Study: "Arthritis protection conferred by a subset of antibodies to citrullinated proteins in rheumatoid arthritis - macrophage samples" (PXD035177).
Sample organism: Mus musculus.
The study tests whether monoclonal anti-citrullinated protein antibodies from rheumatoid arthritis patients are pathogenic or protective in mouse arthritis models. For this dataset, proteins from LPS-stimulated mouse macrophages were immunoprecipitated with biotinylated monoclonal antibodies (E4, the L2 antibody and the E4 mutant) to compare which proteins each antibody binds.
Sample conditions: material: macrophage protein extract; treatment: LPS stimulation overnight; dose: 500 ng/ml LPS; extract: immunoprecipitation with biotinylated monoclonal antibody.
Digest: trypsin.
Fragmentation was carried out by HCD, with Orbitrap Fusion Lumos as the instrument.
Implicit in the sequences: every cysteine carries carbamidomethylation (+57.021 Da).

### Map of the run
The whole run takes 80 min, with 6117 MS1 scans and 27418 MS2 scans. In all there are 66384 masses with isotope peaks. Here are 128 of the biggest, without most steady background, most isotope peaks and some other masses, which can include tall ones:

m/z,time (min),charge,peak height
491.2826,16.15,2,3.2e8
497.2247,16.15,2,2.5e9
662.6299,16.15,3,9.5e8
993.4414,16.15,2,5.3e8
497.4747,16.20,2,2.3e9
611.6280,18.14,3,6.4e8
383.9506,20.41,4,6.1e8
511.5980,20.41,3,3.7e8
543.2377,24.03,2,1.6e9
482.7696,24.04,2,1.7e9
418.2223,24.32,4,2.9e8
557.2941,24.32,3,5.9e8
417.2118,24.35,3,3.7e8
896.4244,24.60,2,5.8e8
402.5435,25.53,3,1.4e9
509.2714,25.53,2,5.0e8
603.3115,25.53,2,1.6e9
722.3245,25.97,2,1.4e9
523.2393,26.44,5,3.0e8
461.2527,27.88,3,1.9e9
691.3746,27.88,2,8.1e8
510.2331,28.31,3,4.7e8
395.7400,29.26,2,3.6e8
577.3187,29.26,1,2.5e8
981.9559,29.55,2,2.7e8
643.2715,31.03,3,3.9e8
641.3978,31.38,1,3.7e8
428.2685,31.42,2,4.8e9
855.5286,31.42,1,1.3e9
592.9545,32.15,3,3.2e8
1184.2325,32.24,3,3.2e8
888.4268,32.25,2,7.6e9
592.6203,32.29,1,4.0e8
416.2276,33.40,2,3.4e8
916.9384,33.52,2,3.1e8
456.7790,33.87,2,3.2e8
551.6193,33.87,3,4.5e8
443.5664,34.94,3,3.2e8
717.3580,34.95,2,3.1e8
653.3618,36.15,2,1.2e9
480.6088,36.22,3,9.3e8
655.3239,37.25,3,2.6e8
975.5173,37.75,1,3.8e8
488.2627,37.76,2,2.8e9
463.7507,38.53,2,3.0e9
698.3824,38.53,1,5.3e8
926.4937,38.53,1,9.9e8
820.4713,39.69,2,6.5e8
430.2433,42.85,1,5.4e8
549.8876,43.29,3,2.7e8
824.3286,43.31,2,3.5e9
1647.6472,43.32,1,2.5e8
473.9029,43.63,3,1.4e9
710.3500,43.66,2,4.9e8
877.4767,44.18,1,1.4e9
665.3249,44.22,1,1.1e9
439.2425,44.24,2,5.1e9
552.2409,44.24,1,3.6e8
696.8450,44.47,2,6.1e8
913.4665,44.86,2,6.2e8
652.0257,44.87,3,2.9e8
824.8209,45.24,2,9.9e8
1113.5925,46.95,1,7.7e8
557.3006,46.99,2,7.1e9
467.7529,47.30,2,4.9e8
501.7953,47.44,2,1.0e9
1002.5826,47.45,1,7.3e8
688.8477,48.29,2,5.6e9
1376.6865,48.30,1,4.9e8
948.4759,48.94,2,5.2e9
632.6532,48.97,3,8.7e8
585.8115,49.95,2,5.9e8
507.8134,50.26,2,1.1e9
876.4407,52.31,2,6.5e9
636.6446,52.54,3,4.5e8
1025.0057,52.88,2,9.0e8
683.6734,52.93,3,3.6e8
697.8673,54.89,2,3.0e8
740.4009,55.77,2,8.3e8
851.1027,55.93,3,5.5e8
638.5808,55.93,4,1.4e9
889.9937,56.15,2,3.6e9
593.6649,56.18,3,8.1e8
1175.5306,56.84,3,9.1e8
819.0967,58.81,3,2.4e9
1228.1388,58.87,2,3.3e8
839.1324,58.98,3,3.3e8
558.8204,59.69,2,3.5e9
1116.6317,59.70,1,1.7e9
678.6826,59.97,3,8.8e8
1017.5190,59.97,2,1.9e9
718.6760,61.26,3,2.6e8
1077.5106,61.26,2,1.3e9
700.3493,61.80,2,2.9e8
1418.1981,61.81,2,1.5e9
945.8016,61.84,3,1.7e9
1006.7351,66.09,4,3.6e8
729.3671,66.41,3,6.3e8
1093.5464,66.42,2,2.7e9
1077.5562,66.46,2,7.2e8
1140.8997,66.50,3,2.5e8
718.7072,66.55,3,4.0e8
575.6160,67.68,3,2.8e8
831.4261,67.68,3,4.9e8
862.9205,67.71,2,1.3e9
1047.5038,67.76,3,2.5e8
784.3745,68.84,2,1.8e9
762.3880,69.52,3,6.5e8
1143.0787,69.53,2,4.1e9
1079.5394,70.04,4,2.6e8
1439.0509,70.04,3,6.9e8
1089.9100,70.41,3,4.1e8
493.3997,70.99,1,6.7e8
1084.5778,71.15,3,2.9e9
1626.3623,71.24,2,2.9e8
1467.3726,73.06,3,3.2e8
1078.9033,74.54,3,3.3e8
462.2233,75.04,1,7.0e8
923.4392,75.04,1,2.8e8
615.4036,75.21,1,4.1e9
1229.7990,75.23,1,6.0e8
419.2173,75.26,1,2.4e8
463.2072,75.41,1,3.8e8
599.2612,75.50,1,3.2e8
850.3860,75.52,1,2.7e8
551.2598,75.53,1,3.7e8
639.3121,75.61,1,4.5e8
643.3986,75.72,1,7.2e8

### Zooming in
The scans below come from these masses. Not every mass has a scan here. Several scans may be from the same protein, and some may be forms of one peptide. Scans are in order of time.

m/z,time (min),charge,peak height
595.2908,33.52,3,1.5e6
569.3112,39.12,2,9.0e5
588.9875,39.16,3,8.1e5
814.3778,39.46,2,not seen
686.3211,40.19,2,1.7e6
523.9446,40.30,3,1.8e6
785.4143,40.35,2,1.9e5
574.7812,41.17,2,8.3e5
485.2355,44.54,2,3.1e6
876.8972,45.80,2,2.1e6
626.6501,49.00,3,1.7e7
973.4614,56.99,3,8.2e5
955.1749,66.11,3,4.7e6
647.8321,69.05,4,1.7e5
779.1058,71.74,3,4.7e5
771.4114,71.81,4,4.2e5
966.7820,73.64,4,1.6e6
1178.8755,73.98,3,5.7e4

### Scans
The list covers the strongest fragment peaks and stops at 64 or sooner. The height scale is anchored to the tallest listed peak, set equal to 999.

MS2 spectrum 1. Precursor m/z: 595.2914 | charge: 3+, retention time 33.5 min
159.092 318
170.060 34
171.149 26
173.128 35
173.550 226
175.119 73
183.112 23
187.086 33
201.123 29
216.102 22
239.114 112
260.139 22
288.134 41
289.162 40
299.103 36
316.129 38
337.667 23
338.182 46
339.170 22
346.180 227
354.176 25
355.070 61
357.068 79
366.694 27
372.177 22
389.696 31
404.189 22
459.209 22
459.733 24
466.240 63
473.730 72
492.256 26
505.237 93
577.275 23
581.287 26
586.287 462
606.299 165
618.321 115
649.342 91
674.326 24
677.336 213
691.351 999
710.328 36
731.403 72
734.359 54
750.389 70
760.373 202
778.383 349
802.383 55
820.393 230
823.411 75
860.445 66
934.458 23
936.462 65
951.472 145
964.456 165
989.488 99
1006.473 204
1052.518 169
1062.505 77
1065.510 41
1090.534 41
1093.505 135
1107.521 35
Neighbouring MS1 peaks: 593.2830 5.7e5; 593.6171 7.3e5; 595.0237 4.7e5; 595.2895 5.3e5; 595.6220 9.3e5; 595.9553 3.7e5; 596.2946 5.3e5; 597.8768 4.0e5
Potential peptides:
* RFTSNATWEPQQYR: 0.90
Source protein: Nitric oxide synthase, inducible (Nos2, P29477)
Ion assignments:
- 175.119: y1 +R
- 338.182: y2 +Y
- 466.240: y3 +Q
- 691.351: y5 +PQ
- 346.180: y5 2+
- 820.393: y6 +E
- 1006.473: y7 +W
- 1107.521: y8 +T
- 492.256: b4
- 606.299: b5 +N
- 677.336: b6 +A
- 339.170: b6 2+
- 778.383: b7 +T
- 389.696: b7 2+
- 964.456: b8 +W
- 1093.505: b9 +E
- 577.275: y4-NH3
- 674.326: y5-NH3
- 337.667: y5-NH3 2+
- 802.383: y6-H2O
- 760.373: b7-H2O
- 473.730: b8-H2O 2+
- 649.342: a6
- 750.389: a7
- 936.462: a8
- 1065.510: a9
- 260.139: int. TW-CO
- 288.134: int. TW
- 316.129: int. WE
- 354.176: int. PQQ
- 159.092: imm(W)
Probable second peptide in the scan: HTQLEQMFR/2 at m/z 595.29, with b2 239.114, y4 581.287, y5 710.328, y6 823.411, y7 951.472, y8 1052.518

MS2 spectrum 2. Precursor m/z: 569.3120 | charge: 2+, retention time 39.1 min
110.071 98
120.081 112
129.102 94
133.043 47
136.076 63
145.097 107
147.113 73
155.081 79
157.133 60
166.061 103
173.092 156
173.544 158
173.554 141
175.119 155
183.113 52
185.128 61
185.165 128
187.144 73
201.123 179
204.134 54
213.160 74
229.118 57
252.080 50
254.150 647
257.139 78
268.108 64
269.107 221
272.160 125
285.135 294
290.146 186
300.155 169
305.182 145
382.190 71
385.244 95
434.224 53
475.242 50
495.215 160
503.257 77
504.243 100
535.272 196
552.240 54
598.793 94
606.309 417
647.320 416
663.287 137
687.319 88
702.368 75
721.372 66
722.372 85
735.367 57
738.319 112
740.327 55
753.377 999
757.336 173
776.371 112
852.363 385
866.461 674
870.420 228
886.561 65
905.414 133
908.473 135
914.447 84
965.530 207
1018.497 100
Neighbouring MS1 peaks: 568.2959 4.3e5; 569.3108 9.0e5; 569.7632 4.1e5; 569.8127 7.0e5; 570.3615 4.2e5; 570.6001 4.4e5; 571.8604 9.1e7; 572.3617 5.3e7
Potential peptides:
* ATVLFATETGK: 0.99
Source protein: Nitric oxide synthase, inducible (Nos2, P29477)
Ion assignments:
- 147.113: y1 +K
- 204.134: y2 +G
- 305.182: y3 +T
- 434.224: y4 +E
- 535.272: y5 +T
- 606.309: y6 +A
- 753.377: y7 +F
- 866.461: y8 +L
- 965.530: y9 +V
- 173.092: b2 +AT
- 272.160: b3 +V
- 385.244: b4 +L
- 129.102: y1-H2O
- 735.367: y7-H2O
- 155.081: b2-H2O
- 254.150: b3-H2O
- 145.097: a2
- 183.113: int. TV-H2O
- 185.165: int. VL-CO
- 201.123: int. TV
- 213.160: int. VL
- 120.081: imm(F)

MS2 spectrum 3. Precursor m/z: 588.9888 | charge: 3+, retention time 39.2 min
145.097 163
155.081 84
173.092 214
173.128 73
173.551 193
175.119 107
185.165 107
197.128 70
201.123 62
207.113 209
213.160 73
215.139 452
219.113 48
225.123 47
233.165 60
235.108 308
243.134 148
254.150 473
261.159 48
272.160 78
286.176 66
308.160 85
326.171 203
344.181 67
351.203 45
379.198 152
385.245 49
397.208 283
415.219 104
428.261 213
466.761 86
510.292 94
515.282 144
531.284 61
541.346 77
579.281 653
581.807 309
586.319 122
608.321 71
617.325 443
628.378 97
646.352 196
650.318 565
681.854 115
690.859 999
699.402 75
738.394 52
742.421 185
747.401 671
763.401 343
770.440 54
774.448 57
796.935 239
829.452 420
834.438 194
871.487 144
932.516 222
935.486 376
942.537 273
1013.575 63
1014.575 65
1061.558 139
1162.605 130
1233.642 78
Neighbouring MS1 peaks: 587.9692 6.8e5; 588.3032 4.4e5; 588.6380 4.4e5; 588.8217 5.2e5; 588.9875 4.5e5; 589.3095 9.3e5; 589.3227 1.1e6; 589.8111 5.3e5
Relative to scan 2, the neutral mass is about 627.34 Da heavier. Shared peaks include scan 2's b2, b3 and b4. Shifted by that mass: scan 2's y1 to 774.448 (y7 here), y3 to 932.516 (y9 here), y4 to 1061.558 (y10 here), y5 to 1162.605 (y11 here), y6 to 1233.642 (y12 here).
Potential peptides:
* ATVLFATETGKSEALAR: 0.99
Source protein: Nitric oxide synthase, inducible (Nos2, P29477)
Ion assignments:
- 175.119: y1 +R
- 646.352: y6
- 774.448: y7 +K
- 932.516: y9 +TG
- 466.761: y9 2+
- 1061.558: y10 +E
- 531.284: y10 2+
- 1162.605: y11 +T
- 581.807: y11 2+
- 1233.642: y12 +A
- 617.325: y12 2+
- 690.859: y13 2+ +F
- 747.401: y14 2+ +L
- 796.935: y15 2+ +V
- 173.092: b2 +AT
- 272.160: b3 +V
- 385.245: b4 +L
- 608.321: y12-H2O 2+
- 681.854: y13-H2O 2+
- 738.394: y14-H2O 2+
- 155.081: b2-H2O
- 254.150: b3-H2O
- 145.097: a2
- 173.128: int. TV-CO
- 185.165: int. VL-CO
- 201.123: int. TV
- 213.160: int. VL
- 219.113: int. FA
- 233.165: int. LF-CO
- 261.159: int. LF
Probable second peptide in the scan: EITALAPSTM[+15.9949]K/2 at m/z 589.31, with b2 243.134, b3 344.181, b4 415.219, y5 579.281, y6 650.318, y7 763.401, y8 834.438, y9 935.486

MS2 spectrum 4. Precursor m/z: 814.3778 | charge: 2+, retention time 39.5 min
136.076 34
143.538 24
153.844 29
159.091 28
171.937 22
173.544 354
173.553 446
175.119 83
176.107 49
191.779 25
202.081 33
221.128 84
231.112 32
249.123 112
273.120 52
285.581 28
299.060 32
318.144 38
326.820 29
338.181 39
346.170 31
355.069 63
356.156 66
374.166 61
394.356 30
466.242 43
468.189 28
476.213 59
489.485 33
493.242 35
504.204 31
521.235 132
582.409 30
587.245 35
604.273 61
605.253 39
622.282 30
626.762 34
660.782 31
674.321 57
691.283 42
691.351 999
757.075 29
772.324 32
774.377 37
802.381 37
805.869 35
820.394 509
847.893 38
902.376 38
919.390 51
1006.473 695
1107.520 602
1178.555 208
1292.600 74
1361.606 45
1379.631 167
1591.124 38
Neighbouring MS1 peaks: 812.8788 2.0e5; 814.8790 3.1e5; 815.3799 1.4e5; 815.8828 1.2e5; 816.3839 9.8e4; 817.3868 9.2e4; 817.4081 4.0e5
Relative to scan 1, the neutral mass is about 156.11 Da lighter. Shared peaks include that scan's y1, y2, y3, y5, y6, y7 and y8. Moved by the same mass: scan 1's b6 to 521.235 (b5 here), b7 to 622.282 (b6 here).
Potential peptides:
* FTSNATWEPQQYR: 0.99
Source protein: Nitric oxide synthase, inducible (Nos2, P29477)
Ion assignments:
- 175.119: y1 +R
- 338.181: y2 +Y
- 466.242: y3 +Q
- 691.351: y5 +PQ
- 820.394: y6 +E
- 1006.473: y7 +W
- 1107.520: y8 +T
- 1178.555: y9 +A
- 1292.600: y10 +N
- 1379.631: y11 +S
- 249.123: b2 +FT
- 521.235: b5 +SNA
- 622.282: b6 +T
- 674.321: y5-NH3
- 802.381: y6-H2O
- 231.112: b2-H2O
- 318.144: b3-H2O
- 504.204: b5-NH3
- 604.273: b6-H2O
- 605.253: b6-NH3
- 919.390: b8-H2O
- 221.128: a2
- 493.242: a5
- 805.869: precursor-NH3 2+
- 202.081: int. SN
- 273.120: int. SNA
- 374.166: int. TSNA
- 136.076: imm(Y)
- 159.091: imm(W)

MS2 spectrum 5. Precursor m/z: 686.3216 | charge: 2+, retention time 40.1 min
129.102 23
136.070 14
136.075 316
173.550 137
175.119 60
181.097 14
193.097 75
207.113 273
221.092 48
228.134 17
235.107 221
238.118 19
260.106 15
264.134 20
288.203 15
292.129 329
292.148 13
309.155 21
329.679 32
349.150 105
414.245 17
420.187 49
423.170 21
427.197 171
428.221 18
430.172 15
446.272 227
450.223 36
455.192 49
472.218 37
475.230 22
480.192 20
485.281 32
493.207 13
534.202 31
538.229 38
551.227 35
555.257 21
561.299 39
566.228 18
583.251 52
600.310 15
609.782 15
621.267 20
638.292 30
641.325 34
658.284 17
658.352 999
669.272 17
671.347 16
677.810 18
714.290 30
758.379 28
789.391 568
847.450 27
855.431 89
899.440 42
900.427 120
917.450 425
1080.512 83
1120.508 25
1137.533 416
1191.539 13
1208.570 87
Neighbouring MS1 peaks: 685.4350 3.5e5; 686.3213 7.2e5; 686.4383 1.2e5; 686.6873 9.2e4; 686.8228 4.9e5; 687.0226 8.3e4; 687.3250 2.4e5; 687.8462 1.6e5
Potential peptides:
* YAGYQMPDGTIR: 0.99
Source protein: Nitric oxide synthase, inducible (Nos2, P29477)
Ion assignments:
- 175.119: y1 +R
- 288.203: y2 +I
- 446.272: y4 +GT
- 561.299: y5 +D
- 658.352: y6 +P
- 329.679: y6 2+
- 789.391: y7 +M
- 917.450: y8 +Q
- 1080.512: y9 +Y
- 1137.533: y10 +G
- 1208.570: y11 +A
- 235.107: b2 +YA
- 292.129: b3 +G
- 455.192: b4 +Y
- 583.251: b5 +Q
- 714.290: b6 +M
- 641.325: y6-NH3
- 899.440: y8-H2O
- 900.427: y8-NH3
- 450.223: y8-H2O 2+
- 1120.508: y10-NH3
- 1191.539: y11-NH3
- 566.228: b5-NH3
- 207.113: a2
- 264.134: a3
- 427.197: a4
- 555.257: a5
- 677.810: precursor-NH3 2+
- 193.097: int. GY-CO
- 221.092: int. GY
- 260.106: int. QM
- 349.150: int. GYQ
- 420.187: int. AGYQ
- 423.170: int. YQM
- 480.192: int. GYQM
- 136.075: imm(Y)

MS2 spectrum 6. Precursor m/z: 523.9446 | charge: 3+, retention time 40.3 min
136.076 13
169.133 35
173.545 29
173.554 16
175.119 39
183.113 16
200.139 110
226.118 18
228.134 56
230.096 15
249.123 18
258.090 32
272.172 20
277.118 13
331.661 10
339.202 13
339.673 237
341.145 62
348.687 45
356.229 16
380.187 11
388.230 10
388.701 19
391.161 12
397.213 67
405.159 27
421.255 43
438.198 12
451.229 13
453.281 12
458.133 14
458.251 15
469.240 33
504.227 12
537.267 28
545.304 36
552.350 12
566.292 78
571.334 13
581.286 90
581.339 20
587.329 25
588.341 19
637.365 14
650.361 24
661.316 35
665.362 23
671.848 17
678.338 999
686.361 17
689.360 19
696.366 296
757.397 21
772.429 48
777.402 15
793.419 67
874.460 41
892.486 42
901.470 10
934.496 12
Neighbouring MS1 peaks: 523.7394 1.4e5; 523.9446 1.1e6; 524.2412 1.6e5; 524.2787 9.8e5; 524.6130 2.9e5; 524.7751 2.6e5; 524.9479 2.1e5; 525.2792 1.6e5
Potential peptides:
* NLKPQDPVPCFVR: 0.99
Source protein: Nitric oxide synthase, inducible (Nos2, P29477)
Ion assignments:
- 175.119: y1 +R
- 421.255: y3 +FV
- 581.286: y4 +C
- 678.338: y5 +P
- 339.673: y5 2+
- 777.402: y6 +V
- 874.460: y7 +P
- 671.848: y11 2+
- 228.134: b2 +NL
- 356.229: b3 +K
- 453.281: b4 +P
- 581.339: b5 +Q
- 696.366: b6 +D
- 348.687: b6 2+
- 793.419: b7 +P
- 397.213: b7 2+
- 892.486: b8 +V
- 661.316: y5-NH3
- 339.202: b3-NH3
- 388.701: b7-NH3 2+
- 200.139: a2
- 226.118: int. PQ
- 230.096: int. PC-CO
- 258.090: int. PC
- 341.145: int. PQD
- 405.159: int. PCF
- 438.198: int. PQDP
- 469.240: int. KPQD
- 504.227: int. VPCF
- 537.267: int. PQDPV

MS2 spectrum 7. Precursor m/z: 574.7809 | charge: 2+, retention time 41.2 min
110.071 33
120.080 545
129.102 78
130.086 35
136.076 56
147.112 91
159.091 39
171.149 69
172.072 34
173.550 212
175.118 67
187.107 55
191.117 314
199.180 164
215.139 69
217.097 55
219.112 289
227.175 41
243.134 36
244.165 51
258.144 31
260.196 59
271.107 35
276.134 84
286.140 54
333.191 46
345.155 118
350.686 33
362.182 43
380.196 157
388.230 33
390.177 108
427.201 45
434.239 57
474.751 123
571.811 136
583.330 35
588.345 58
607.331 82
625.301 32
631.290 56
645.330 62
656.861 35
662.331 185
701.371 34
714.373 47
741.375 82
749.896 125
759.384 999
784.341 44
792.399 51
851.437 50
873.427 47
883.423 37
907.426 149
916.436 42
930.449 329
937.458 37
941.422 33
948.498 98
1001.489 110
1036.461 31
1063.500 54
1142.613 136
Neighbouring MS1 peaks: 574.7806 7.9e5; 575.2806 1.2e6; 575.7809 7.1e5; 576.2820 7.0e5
Potential peptides:
* FAGNPPMTWK: 0.99
Source protein: NADPH oxidase 2 (Cybb, Q61093)
Ion assignments:
- 147.112: y1 +K
- 333.191: y2 +W
- 434.239: y3 +T
- 662.331: y5 +PM
- 759.384: y6 +P
- 380.196: y6 2+
- 873.427: y7 +N
- 930.449: y8 +G
- 1001.489: y9 +A
- 219.112: b2 +FA
- 276.134: b3 +G
- 390.177: b4 +N
- 129.102: y1-H2O
- 130.086: y1-NH3
- 741.375: y6-H2O
- 191.117: a2
- 362.182: a4
- 172.072: int. GN
- 427.201: int. PPMT
- 120.080: imm(F)
- 159.091: imm(W)

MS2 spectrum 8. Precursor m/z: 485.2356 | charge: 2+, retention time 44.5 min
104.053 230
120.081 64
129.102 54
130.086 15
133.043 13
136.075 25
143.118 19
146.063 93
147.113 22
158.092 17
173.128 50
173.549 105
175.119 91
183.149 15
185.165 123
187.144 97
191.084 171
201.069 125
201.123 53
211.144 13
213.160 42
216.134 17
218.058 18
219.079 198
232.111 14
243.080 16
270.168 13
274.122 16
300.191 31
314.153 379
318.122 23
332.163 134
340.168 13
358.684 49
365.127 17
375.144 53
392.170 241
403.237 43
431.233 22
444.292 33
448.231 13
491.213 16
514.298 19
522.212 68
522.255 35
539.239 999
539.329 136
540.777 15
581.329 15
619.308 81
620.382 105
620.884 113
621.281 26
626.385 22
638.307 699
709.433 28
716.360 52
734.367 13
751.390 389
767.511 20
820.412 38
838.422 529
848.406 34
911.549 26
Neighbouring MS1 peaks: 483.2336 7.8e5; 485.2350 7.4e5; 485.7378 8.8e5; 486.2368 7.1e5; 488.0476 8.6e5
Potential peptides:
* MSLVFGCR: 0.99
Source protein: Nitric oxide synthase, inducible (Nos2, P29477)
Ion assignments:
- 175.119: y1 +R
- 392.170: y3 +GC
- 539.239: y4 +F
- 638.307: y5 +V
- 751.390: y6 +L
- 838.422: y7 +S
- 219.079: b2 +MS
- 332.163: b3 +L
- 431.233: b4 +V
- 158.092: y1-NH3
- 318.122: y2-NH3
- 375.144: y3-NH3
- 522.212: y4-NH3
- 621.281: y5-NH3
- 734.367: y6-NH3
- 820.412: y7-H2O
- 201.069: b2-H2O
- 314.153: b3-H2O
- 191.084: a2
- 403.237: a4
- 173.128: int. SL-CO
- 185.165: int. LV-CO
- 201.123: int. SL
- 213.160: int. LV
- 218.058: int. GC
- 300.191: int. SLV
- 365.127: int. FGC
- 104.053: imm(M)
- 120.081: imm(F)
- 133.043: imm(C(cam))
Probable second peptide in the scan: LKVLDGIPPPYDK/3 at m/z 485.61, with y1 147.113, y4 522.255, y5 619.308, b6 626.385, y6 716.360

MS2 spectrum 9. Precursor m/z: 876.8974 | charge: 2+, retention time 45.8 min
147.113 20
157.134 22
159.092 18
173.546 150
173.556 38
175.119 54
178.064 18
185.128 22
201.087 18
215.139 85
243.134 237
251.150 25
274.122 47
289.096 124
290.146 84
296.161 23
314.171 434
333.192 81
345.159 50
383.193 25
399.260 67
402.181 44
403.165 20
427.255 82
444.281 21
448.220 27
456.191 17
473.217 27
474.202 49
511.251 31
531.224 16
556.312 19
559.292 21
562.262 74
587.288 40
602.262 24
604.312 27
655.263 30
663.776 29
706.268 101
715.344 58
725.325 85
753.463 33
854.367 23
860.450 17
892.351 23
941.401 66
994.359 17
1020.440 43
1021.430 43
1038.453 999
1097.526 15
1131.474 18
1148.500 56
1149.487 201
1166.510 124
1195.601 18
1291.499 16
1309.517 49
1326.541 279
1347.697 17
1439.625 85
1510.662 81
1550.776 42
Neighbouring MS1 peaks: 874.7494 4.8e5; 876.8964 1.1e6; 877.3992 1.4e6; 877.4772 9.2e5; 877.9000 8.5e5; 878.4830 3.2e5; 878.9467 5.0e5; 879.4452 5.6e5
Potential peptides:
* LEALCQPSEYNDWK: 0.99
Source protein: Nitric oxide synthase, inducible (Nos2, P29477)
Ion assignments:
- 147.113: y1 +K
- 333.192: y2 +W
- 448.220: y3 +D
- 562.262: y4 +N
- 725.325: y5 +Y
- 854.367: y6 +E
- 941.401: y7 +S
- 1038.453: y8 +P
- 1166.510: y9 +Q
- 1326.541: y10 +C
- 663.776: y10 2+
- 1439.625: y11 +L
- 1510.662: y12 +A
- 243.134: b2 +LE
- 314.171: b3 +A
- 427.255: b4 +L
- 587.288: b5 +C
- 715.344: b6 +Q
- 1020.440: y8-H2O
- 1021.430: y8-NH3
- 1148.500: y9-H2O
- 1149.487: y9-NH3
- 1309.517: y10-NH3
- 655.263: y10-NH3 2+
- 296.161: b3-H2O
- 215.139: a2
- 399.260: a4
- 559.292: a5
- 157.134: int. AL-CO
- 185.128: int. AL
- 201.087: int. EA
- 274.122: int. LC
- 289.096: int. CQ
- 345.159: int. ALC
- 402.181: int. LCQ
- 473.217: int. ALCQ
- 474.202: int. EALC
- 706.268: int. PSEYND
- 159.092: imm(W)

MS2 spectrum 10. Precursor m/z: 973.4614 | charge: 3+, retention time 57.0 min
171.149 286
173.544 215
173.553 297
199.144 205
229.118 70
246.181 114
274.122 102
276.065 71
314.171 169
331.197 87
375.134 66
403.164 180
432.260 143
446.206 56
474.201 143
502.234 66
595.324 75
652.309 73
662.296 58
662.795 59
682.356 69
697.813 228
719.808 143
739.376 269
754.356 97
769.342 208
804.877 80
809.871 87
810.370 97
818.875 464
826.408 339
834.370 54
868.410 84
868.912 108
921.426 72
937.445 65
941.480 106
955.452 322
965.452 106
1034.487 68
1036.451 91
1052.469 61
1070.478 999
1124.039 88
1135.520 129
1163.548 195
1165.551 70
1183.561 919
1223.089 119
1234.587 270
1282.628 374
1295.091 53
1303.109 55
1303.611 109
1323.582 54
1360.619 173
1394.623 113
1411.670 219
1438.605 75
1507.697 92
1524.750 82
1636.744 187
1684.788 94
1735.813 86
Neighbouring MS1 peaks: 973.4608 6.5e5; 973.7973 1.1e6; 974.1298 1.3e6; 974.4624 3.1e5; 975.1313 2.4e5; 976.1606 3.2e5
Potential peptides:
* VVDCPTPHQTVCLEVLDESGSYWVK: 0.99
Source protein: Nitric oxide synthase, inducible (Nos2, P29477)
Ion assignments:
- 246.181: y2 +VK
- 432.260: y3 +W
- 595.324: y4 +Y
- 682.356: y5 +S
- 739.376: y6 +G
- 826.408: y7 +S
- 955.452: y8 +E
- 1070.478: y9 +D
- 1183.561: y10 +L
- 1282.628: y11 +V
- 1411.670: y12 +E
- 1524.750: y13 +L
- 1684.788: y14 +C
- 1124.039: y19 2+
- 1223.089: y21 2+ +PT
- 1303.109: y22 2+ +C
- 1360.619: y23 2+ +D
- 199.144: b2 +VV
- 314.171: b3 +D
- 474.201: b4 +C
- 1135.520: b10
- 1234.587: b11 +V
- 1394.623: b12 +C
- 697.813: b12 2+
- 1507.697: b13 +L
- 754.356: b13 2+
- 1636.744: b14 +E
- 818.875: b14 2+
- 1735.813: b15 +V
- 868.410: b15 2+
- 937.445: y8-H2O
- 1052.469: y9-H2O
- 1165.551: y10-H2O
- 809.871: b14-H2O 2+
- 810.370: b14-NH3 2+
- 171.149: a2
- 446.206: a4
- 229.118: int. EV
- 274.122: int. CL
- 276.065: int. DC
- 375.134: int. VDC
- 403.164: int. CLE
- 502.234: int. VCLE
- 868.912: b15 2+ 13C
- 1303.611: y22 2+ 13C

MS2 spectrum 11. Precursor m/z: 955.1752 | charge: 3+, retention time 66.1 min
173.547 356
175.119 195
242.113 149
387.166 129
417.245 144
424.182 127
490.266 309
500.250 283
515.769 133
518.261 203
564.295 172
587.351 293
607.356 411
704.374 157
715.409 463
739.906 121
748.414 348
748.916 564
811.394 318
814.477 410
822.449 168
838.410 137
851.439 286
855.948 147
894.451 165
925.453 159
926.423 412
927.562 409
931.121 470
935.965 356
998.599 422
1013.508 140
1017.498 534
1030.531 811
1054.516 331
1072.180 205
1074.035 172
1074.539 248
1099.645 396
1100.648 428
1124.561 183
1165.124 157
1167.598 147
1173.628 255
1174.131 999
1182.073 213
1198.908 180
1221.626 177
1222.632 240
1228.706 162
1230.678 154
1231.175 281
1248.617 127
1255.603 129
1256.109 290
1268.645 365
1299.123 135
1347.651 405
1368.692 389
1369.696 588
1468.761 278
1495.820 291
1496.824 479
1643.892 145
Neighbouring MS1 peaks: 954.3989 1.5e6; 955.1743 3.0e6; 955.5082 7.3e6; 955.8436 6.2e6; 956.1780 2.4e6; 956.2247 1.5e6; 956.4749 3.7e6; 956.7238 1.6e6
Potential peptides:
* GPSYLPGEHLGIFPGNQTALVQGILER: 0.99
Source protein: Nitric oxide synthase, inducible (Nos2, P29477)
Ion assignments:
- 175.119: y1 +R
- 417.245: y3 +LE
- 587.351: y5 +GI
- 715.409: y6 +Q
- 814.477: y7 +V
- 927.562: y8 +L
- 998.599: y9 +A
- 1099.645: y10 +T
- 1495.820: y14
- 748.414: y14 2+
- 1173.628: y22 2+
- 242.113: b3 +GPS
- 518.261: b5 +YL
- 1221.626: b12
- 1368.692: b13 +F
- 1167.598: b23 2+
- 739.906: y14-NH3 2+
- 1165.124: y22-NH3 2+
- 387.166: b4-H2O
- 500.250: b5-H2O
- 490.266: a5
- 748.916: y14 2+ 13C
- 1100.648: y10 13C
- 1222.632: b12 13C
- 1369.696: b13 13C
- 1496.824: y14 13C

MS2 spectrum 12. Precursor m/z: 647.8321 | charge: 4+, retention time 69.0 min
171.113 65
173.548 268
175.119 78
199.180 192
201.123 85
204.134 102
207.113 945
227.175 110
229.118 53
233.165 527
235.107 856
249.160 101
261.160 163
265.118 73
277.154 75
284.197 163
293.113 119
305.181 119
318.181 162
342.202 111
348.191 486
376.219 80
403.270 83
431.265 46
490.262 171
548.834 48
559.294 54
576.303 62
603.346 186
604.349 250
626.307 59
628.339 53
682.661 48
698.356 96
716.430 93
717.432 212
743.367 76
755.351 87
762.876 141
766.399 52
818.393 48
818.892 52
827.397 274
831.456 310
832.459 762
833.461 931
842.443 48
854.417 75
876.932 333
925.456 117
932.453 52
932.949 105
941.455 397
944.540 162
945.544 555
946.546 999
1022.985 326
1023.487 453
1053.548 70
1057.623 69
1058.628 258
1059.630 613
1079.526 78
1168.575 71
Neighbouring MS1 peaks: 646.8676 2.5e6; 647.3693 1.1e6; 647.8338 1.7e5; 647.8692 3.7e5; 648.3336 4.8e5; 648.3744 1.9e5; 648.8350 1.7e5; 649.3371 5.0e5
Potential peptides:
* FLGLLYEVEENIDKAVECYKR: 0.99
Source protein: E3 SUMO-protein ligase RanBP2 (Ranbp2, Q9ERU9)
Ion assignments:
- 175.119: y1 +R
- 626.307: y4 +CYK
- 755.351: y5 +E
- 854.417: y6 +V
- 925.456: y7 +A
- 1053.548: y8 +K
- 1168.575: y9 +D
- 698.356: y11 2+ +NI
- 762.876: y12 2+ +E
- 827.397: y13 2+ +E
- 876.932: y14 2+ +V
- 941.455: y15 2+ +E
- 1022.985: y16 2+ +Y
- 1079.526: y17 2+ +L
- 261.160: b2 +FL
- 318.181: b3 +G
- 431.265: b4 +L
- 818.393: y13-H2O 2+
- 818.892: y13-NH3 2+
- 932.453: y15-H2O 2+
- 233.165: a2
- 403.270: a4
- 284.197: int. LGL
- 932.949: y15-H2O 2+ 13C
- 1023.487: y16 2+ 13C
Probable second peptide in the scan: SFLLDLLNATGK/2 at m/z 646.37, with y2 204.134, b2 235.107, y3 305.181, b3 348.191, y4 376.219, y5 490.262, b5 576.303, y6 603.346, y7 716.430, y8 831.456, y9 944.540, y10 1057.623

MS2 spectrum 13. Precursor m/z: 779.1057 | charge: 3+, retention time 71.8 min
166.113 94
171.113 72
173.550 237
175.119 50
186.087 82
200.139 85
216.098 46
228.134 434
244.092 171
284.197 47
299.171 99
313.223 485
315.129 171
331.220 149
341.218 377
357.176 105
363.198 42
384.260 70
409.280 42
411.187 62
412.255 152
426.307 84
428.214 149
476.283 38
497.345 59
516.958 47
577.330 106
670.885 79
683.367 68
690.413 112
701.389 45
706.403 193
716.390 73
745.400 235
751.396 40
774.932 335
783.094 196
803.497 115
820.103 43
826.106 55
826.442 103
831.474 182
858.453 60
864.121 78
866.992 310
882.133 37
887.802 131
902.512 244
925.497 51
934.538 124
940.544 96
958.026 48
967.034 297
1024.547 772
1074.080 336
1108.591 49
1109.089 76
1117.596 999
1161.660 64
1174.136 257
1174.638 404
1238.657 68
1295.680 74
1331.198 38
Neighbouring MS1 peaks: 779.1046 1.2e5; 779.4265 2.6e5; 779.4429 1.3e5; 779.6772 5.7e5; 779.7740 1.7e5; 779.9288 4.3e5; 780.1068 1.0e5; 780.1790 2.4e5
Potential peptides:
* ATNKDLLLAYANLMLLTLSTR: 0.90
Source protein: E3 SUMO-protein ligase RanBP2 (Ranbp2, Q9ERU9)
Ion assignments:
- 175.119: y1 +R
- 363.198: y3 +ST
- 476.283: y4 +L
- 577.330: y5 +T
- 690.413: y6 +L
- 803.497: y7 +L
- 934.538: y8 +M
- 1161.660: y10 +NL
- 940.544: b9
- 1174.638: b11 +YA
- 701.389: b13 2+ +NL

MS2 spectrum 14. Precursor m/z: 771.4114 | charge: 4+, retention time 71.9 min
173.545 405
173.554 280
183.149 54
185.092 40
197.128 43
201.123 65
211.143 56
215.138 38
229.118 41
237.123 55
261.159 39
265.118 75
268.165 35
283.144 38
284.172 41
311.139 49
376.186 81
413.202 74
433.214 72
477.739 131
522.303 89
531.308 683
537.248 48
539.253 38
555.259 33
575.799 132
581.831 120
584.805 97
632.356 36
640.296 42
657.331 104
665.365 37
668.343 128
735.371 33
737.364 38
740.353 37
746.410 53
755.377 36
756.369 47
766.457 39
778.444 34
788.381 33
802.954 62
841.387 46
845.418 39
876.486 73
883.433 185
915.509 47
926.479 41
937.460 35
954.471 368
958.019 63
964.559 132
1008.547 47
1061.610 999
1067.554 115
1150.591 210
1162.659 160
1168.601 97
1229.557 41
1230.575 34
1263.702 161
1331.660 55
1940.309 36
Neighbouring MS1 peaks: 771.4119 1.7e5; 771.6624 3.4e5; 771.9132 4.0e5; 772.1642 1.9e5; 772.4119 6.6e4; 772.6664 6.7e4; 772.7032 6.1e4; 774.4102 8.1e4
Potential peptides:
* LPPCSLSQALTYFLDITTPPTQLQLHK: 0.90
* PLPCSLSQALTYFLDITTPPTQLQLHK: 0.05
The peaks leave doubt about the order of one residue pair.
Source protein: Nitric oxide synthase, inducible (Nos2, P29477)
Ion assignments (top candidate):
- 284.172: y2 +HK
- 766.457: y6
- 964.559: y8 +PT
- 1061.610: y9 +P
- 531.308: y9 2+
- 1162.659: y10 +T
- 581.831: y10 2+
- 1263.702: y11 +T
- 632.356: y11 2+
- 746.410: y13 2+ +DI
- 802.954: y14 2+ +L
- 876.486: y15 2+ +F
- 958.019: y16 2+ +Y
- 1008.547: y17 2+ +T
- 211.143: b2 +LP
- 555.259: b5 +PCS
- 668.343: b6 +L
- 755.377: b7 +S
- 883.433: b8 +Q
- 954.471: b9 +A
- 1067.554: b10 +L
- 1168.601: b11 +T
- 1331.660: b12 +Y
- 522.303: y9-H2O 2+
- 537.248: b5-H2O
- 737.364: b7-H2O
- 1150.591: b11-H2O
- 183.149: a2
- 926.479: a9
- 197.128: int. LT-H2O
- 201.123: int. SL
- 215.138: int. LT
- 229.118: int. LD
- 237.123: int. TY-CO
- 261.159: int. FL
- 265.118: int. TY
- 283.144: int. YF-CO
- 311.139: int. YF
- 376.186: int. FLD
- 539.253: int. YFLD
- 665.365: int. PPTQLQ

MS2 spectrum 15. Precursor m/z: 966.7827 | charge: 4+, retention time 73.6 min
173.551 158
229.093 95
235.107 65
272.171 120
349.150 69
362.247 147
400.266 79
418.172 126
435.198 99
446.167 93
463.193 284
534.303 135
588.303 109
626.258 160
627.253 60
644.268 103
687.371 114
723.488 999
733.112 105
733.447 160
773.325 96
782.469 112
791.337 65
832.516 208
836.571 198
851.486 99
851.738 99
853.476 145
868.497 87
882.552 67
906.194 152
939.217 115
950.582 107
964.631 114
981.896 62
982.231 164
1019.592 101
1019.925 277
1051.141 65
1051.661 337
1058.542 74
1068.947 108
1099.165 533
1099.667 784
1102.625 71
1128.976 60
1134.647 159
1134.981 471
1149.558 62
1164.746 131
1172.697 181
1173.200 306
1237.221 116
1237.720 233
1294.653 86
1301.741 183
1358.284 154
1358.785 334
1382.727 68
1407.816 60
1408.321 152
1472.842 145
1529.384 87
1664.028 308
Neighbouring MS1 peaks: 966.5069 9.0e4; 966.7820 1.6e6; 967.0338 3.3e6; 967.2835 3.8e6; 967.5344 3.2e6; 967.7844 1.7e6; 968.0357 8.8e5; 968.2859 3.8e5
Potential peptides:
* FSNNPTFLEVLEEFPSLHVPAAFLLSQLPILKPR: 0.99
Source protein: Nitric oxide synthase, inducible (Nos2, P29477)
Ion assignments:
- 272.171: y2 +PR
- 400.266: y3 +K
- 723.488: y6 +PIL
- 362.247: y6 2+
- 836.571: y7 +L
- 964.631: y8 +Q
- 1051.661: y9 +S
- 1164.746: y10 +L
- 1664.028: y15
- 832.516: y15 2+
- 950.582: y17 2+ +HV
- 1099.165: y20 2+ +PSL
- 733.112: y20 3+
- 1172.697: y21 2+ +F
- 1237.221: y22 2+ +E
- 1301.741: y23 2+ +E
- 1358.284: y24 2+ +L
- 1407.816: y25 2+ +V
- 981.896: y26 3+ +E
- 1019.592: y27 3+ +L
- 1134.647: y30 3+ +PTF
- 235.107: b2 +FS
- 349.150: b3 +N
- 463.193: b4 +N
- 1149.558: b10
- 446.167: b4-NH3
- 644.268: b6-NH3
- 791.337: b7-NH3
- 435.198: a4
- 229.093: int. NN
- 534.303: int. PSLHV
- 588.303: int. PTFLE
- 687.371: int. PTFLEV
- 733.447: y20 3+ 13C
- 982.231: y26 3+ 13C
- 1019.925: y27 3+ 13C
- 1099.667: y20 2+ 13C
- 1134.981: y30 3+ 13C
- 1173.200: y21 2+ 13C
- 1237.720: y22 2+ 13C
- 1358.785: y24 2+ 13C
- 1408.321: y25 2+ 13C

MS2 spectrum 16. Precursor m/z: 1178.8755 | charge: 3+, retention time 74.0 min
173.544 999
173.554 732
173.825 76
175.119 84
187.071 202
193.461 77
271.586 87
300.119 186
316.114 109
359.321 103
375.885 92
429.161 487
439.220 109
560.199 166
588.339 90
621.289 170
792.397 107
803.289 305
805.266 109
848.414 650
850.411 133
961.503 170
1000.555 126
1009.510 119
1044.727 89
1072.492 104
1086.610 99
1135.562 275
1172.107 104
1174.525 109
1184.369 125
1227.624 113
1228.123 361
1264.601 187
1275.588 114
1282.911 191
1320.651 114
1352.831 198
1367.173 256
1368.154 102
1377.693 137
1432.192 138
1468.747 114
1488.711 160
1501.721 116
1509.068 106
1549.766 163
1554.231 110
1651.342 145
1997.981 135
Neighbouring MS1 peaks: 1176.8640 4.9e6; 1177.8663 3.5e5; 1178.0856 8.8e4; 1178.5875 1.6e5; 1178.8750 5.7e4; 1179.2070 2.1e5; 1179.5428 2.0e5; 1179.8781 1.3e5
Potential peptides:
* [+42.0106]-AGEEMNEDYPVEIHESLTALESSLGAVDDMLK: 0.90
Source protein: Nuclear nucleic acid-binding protein C1D (C1d, O35473)
Ion assignments:
- 621.289: y5
- 848.414: y8 +GAV
- 961.503: y9 +L
- 1135.562: y11 +SS
- 1264.601: y12 +E
- 1377.693: y13 +L
- 1549.766: y15 +TA
- 1227.624: y23 2+
- 300.119: b3 +[+42.0106]-AGE
- 429.161: b4 +E
- 560.199: b5 +M
- 803.289: b7 +NE
- 1997.981: y19-H2O
- 316.114: int. GEE

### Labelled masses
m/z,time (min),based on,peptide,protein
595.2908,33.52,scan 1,RFTSNATWEPQQYR,Nos2
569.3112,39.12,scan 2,ATVLFATETGK,Nos2
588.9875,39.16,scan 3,ATVLFATETGKSEALAR,Nos2
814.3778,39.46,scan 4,FTSNATWEPQQYR,Nos2
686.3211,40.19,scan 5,YAGYQMPDGTIR,Nos2
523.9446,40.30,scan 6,NLKPQDPVPCFVR,Nos2
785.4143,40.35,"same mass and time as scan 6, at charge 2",NLKPQDPVPCFVR,Nos2
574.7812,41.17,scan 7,FAGNPPMTWK,Cybb
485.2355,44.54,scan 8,MSLVFGCR,Nos2
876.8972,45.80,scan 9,LEALCQPSEYNDWK,Nos2
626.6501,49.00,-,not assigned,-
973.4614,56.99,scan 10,VVDCPTPHQTVCLEVLDESGSYWVK,Nos2
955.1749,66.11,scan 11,GPSYLPGEHLGIFPGNQTALVQGILER,Nos2
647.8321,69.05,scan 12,FLGLLYEVEENIDKAVECYKR,Ranbp2
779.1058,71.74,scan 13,ATNKDLLLAYANLMLLTLSTR,Ranbp2
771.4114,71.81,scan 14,LPPCSLSQALTYFLDITTPPTQLQLHK,Nos2
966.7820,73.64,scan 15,FSNNPTFLEVLEEFPSLHVPAAFLLSQLPILKPR,Nos2
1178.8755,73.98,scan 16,[+42.0106]-AGEEMNEDYPVEIHESLTALESSLGAVDDMLK,C1d

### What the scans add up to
- Scans 1, 2, 3, 4, 5, 6, 8, 9, 10, 11, 14 and 15: 12 peptides of Nitric oxide synthase, inducible (Nos2, P29477). These scans cover residues 261-272, 533-549, 691-704, 758-809, 813-839, 853-900, 944-956 and 1004-1011 of its 1144 residues.
- Scans 12 and 13: 2 peptides of E3 SUMO-protein ligase RanBP2 (Ranbp2, Q9ERU9). These scans cover residues 65-85 and 230-250 of its 3053 residues.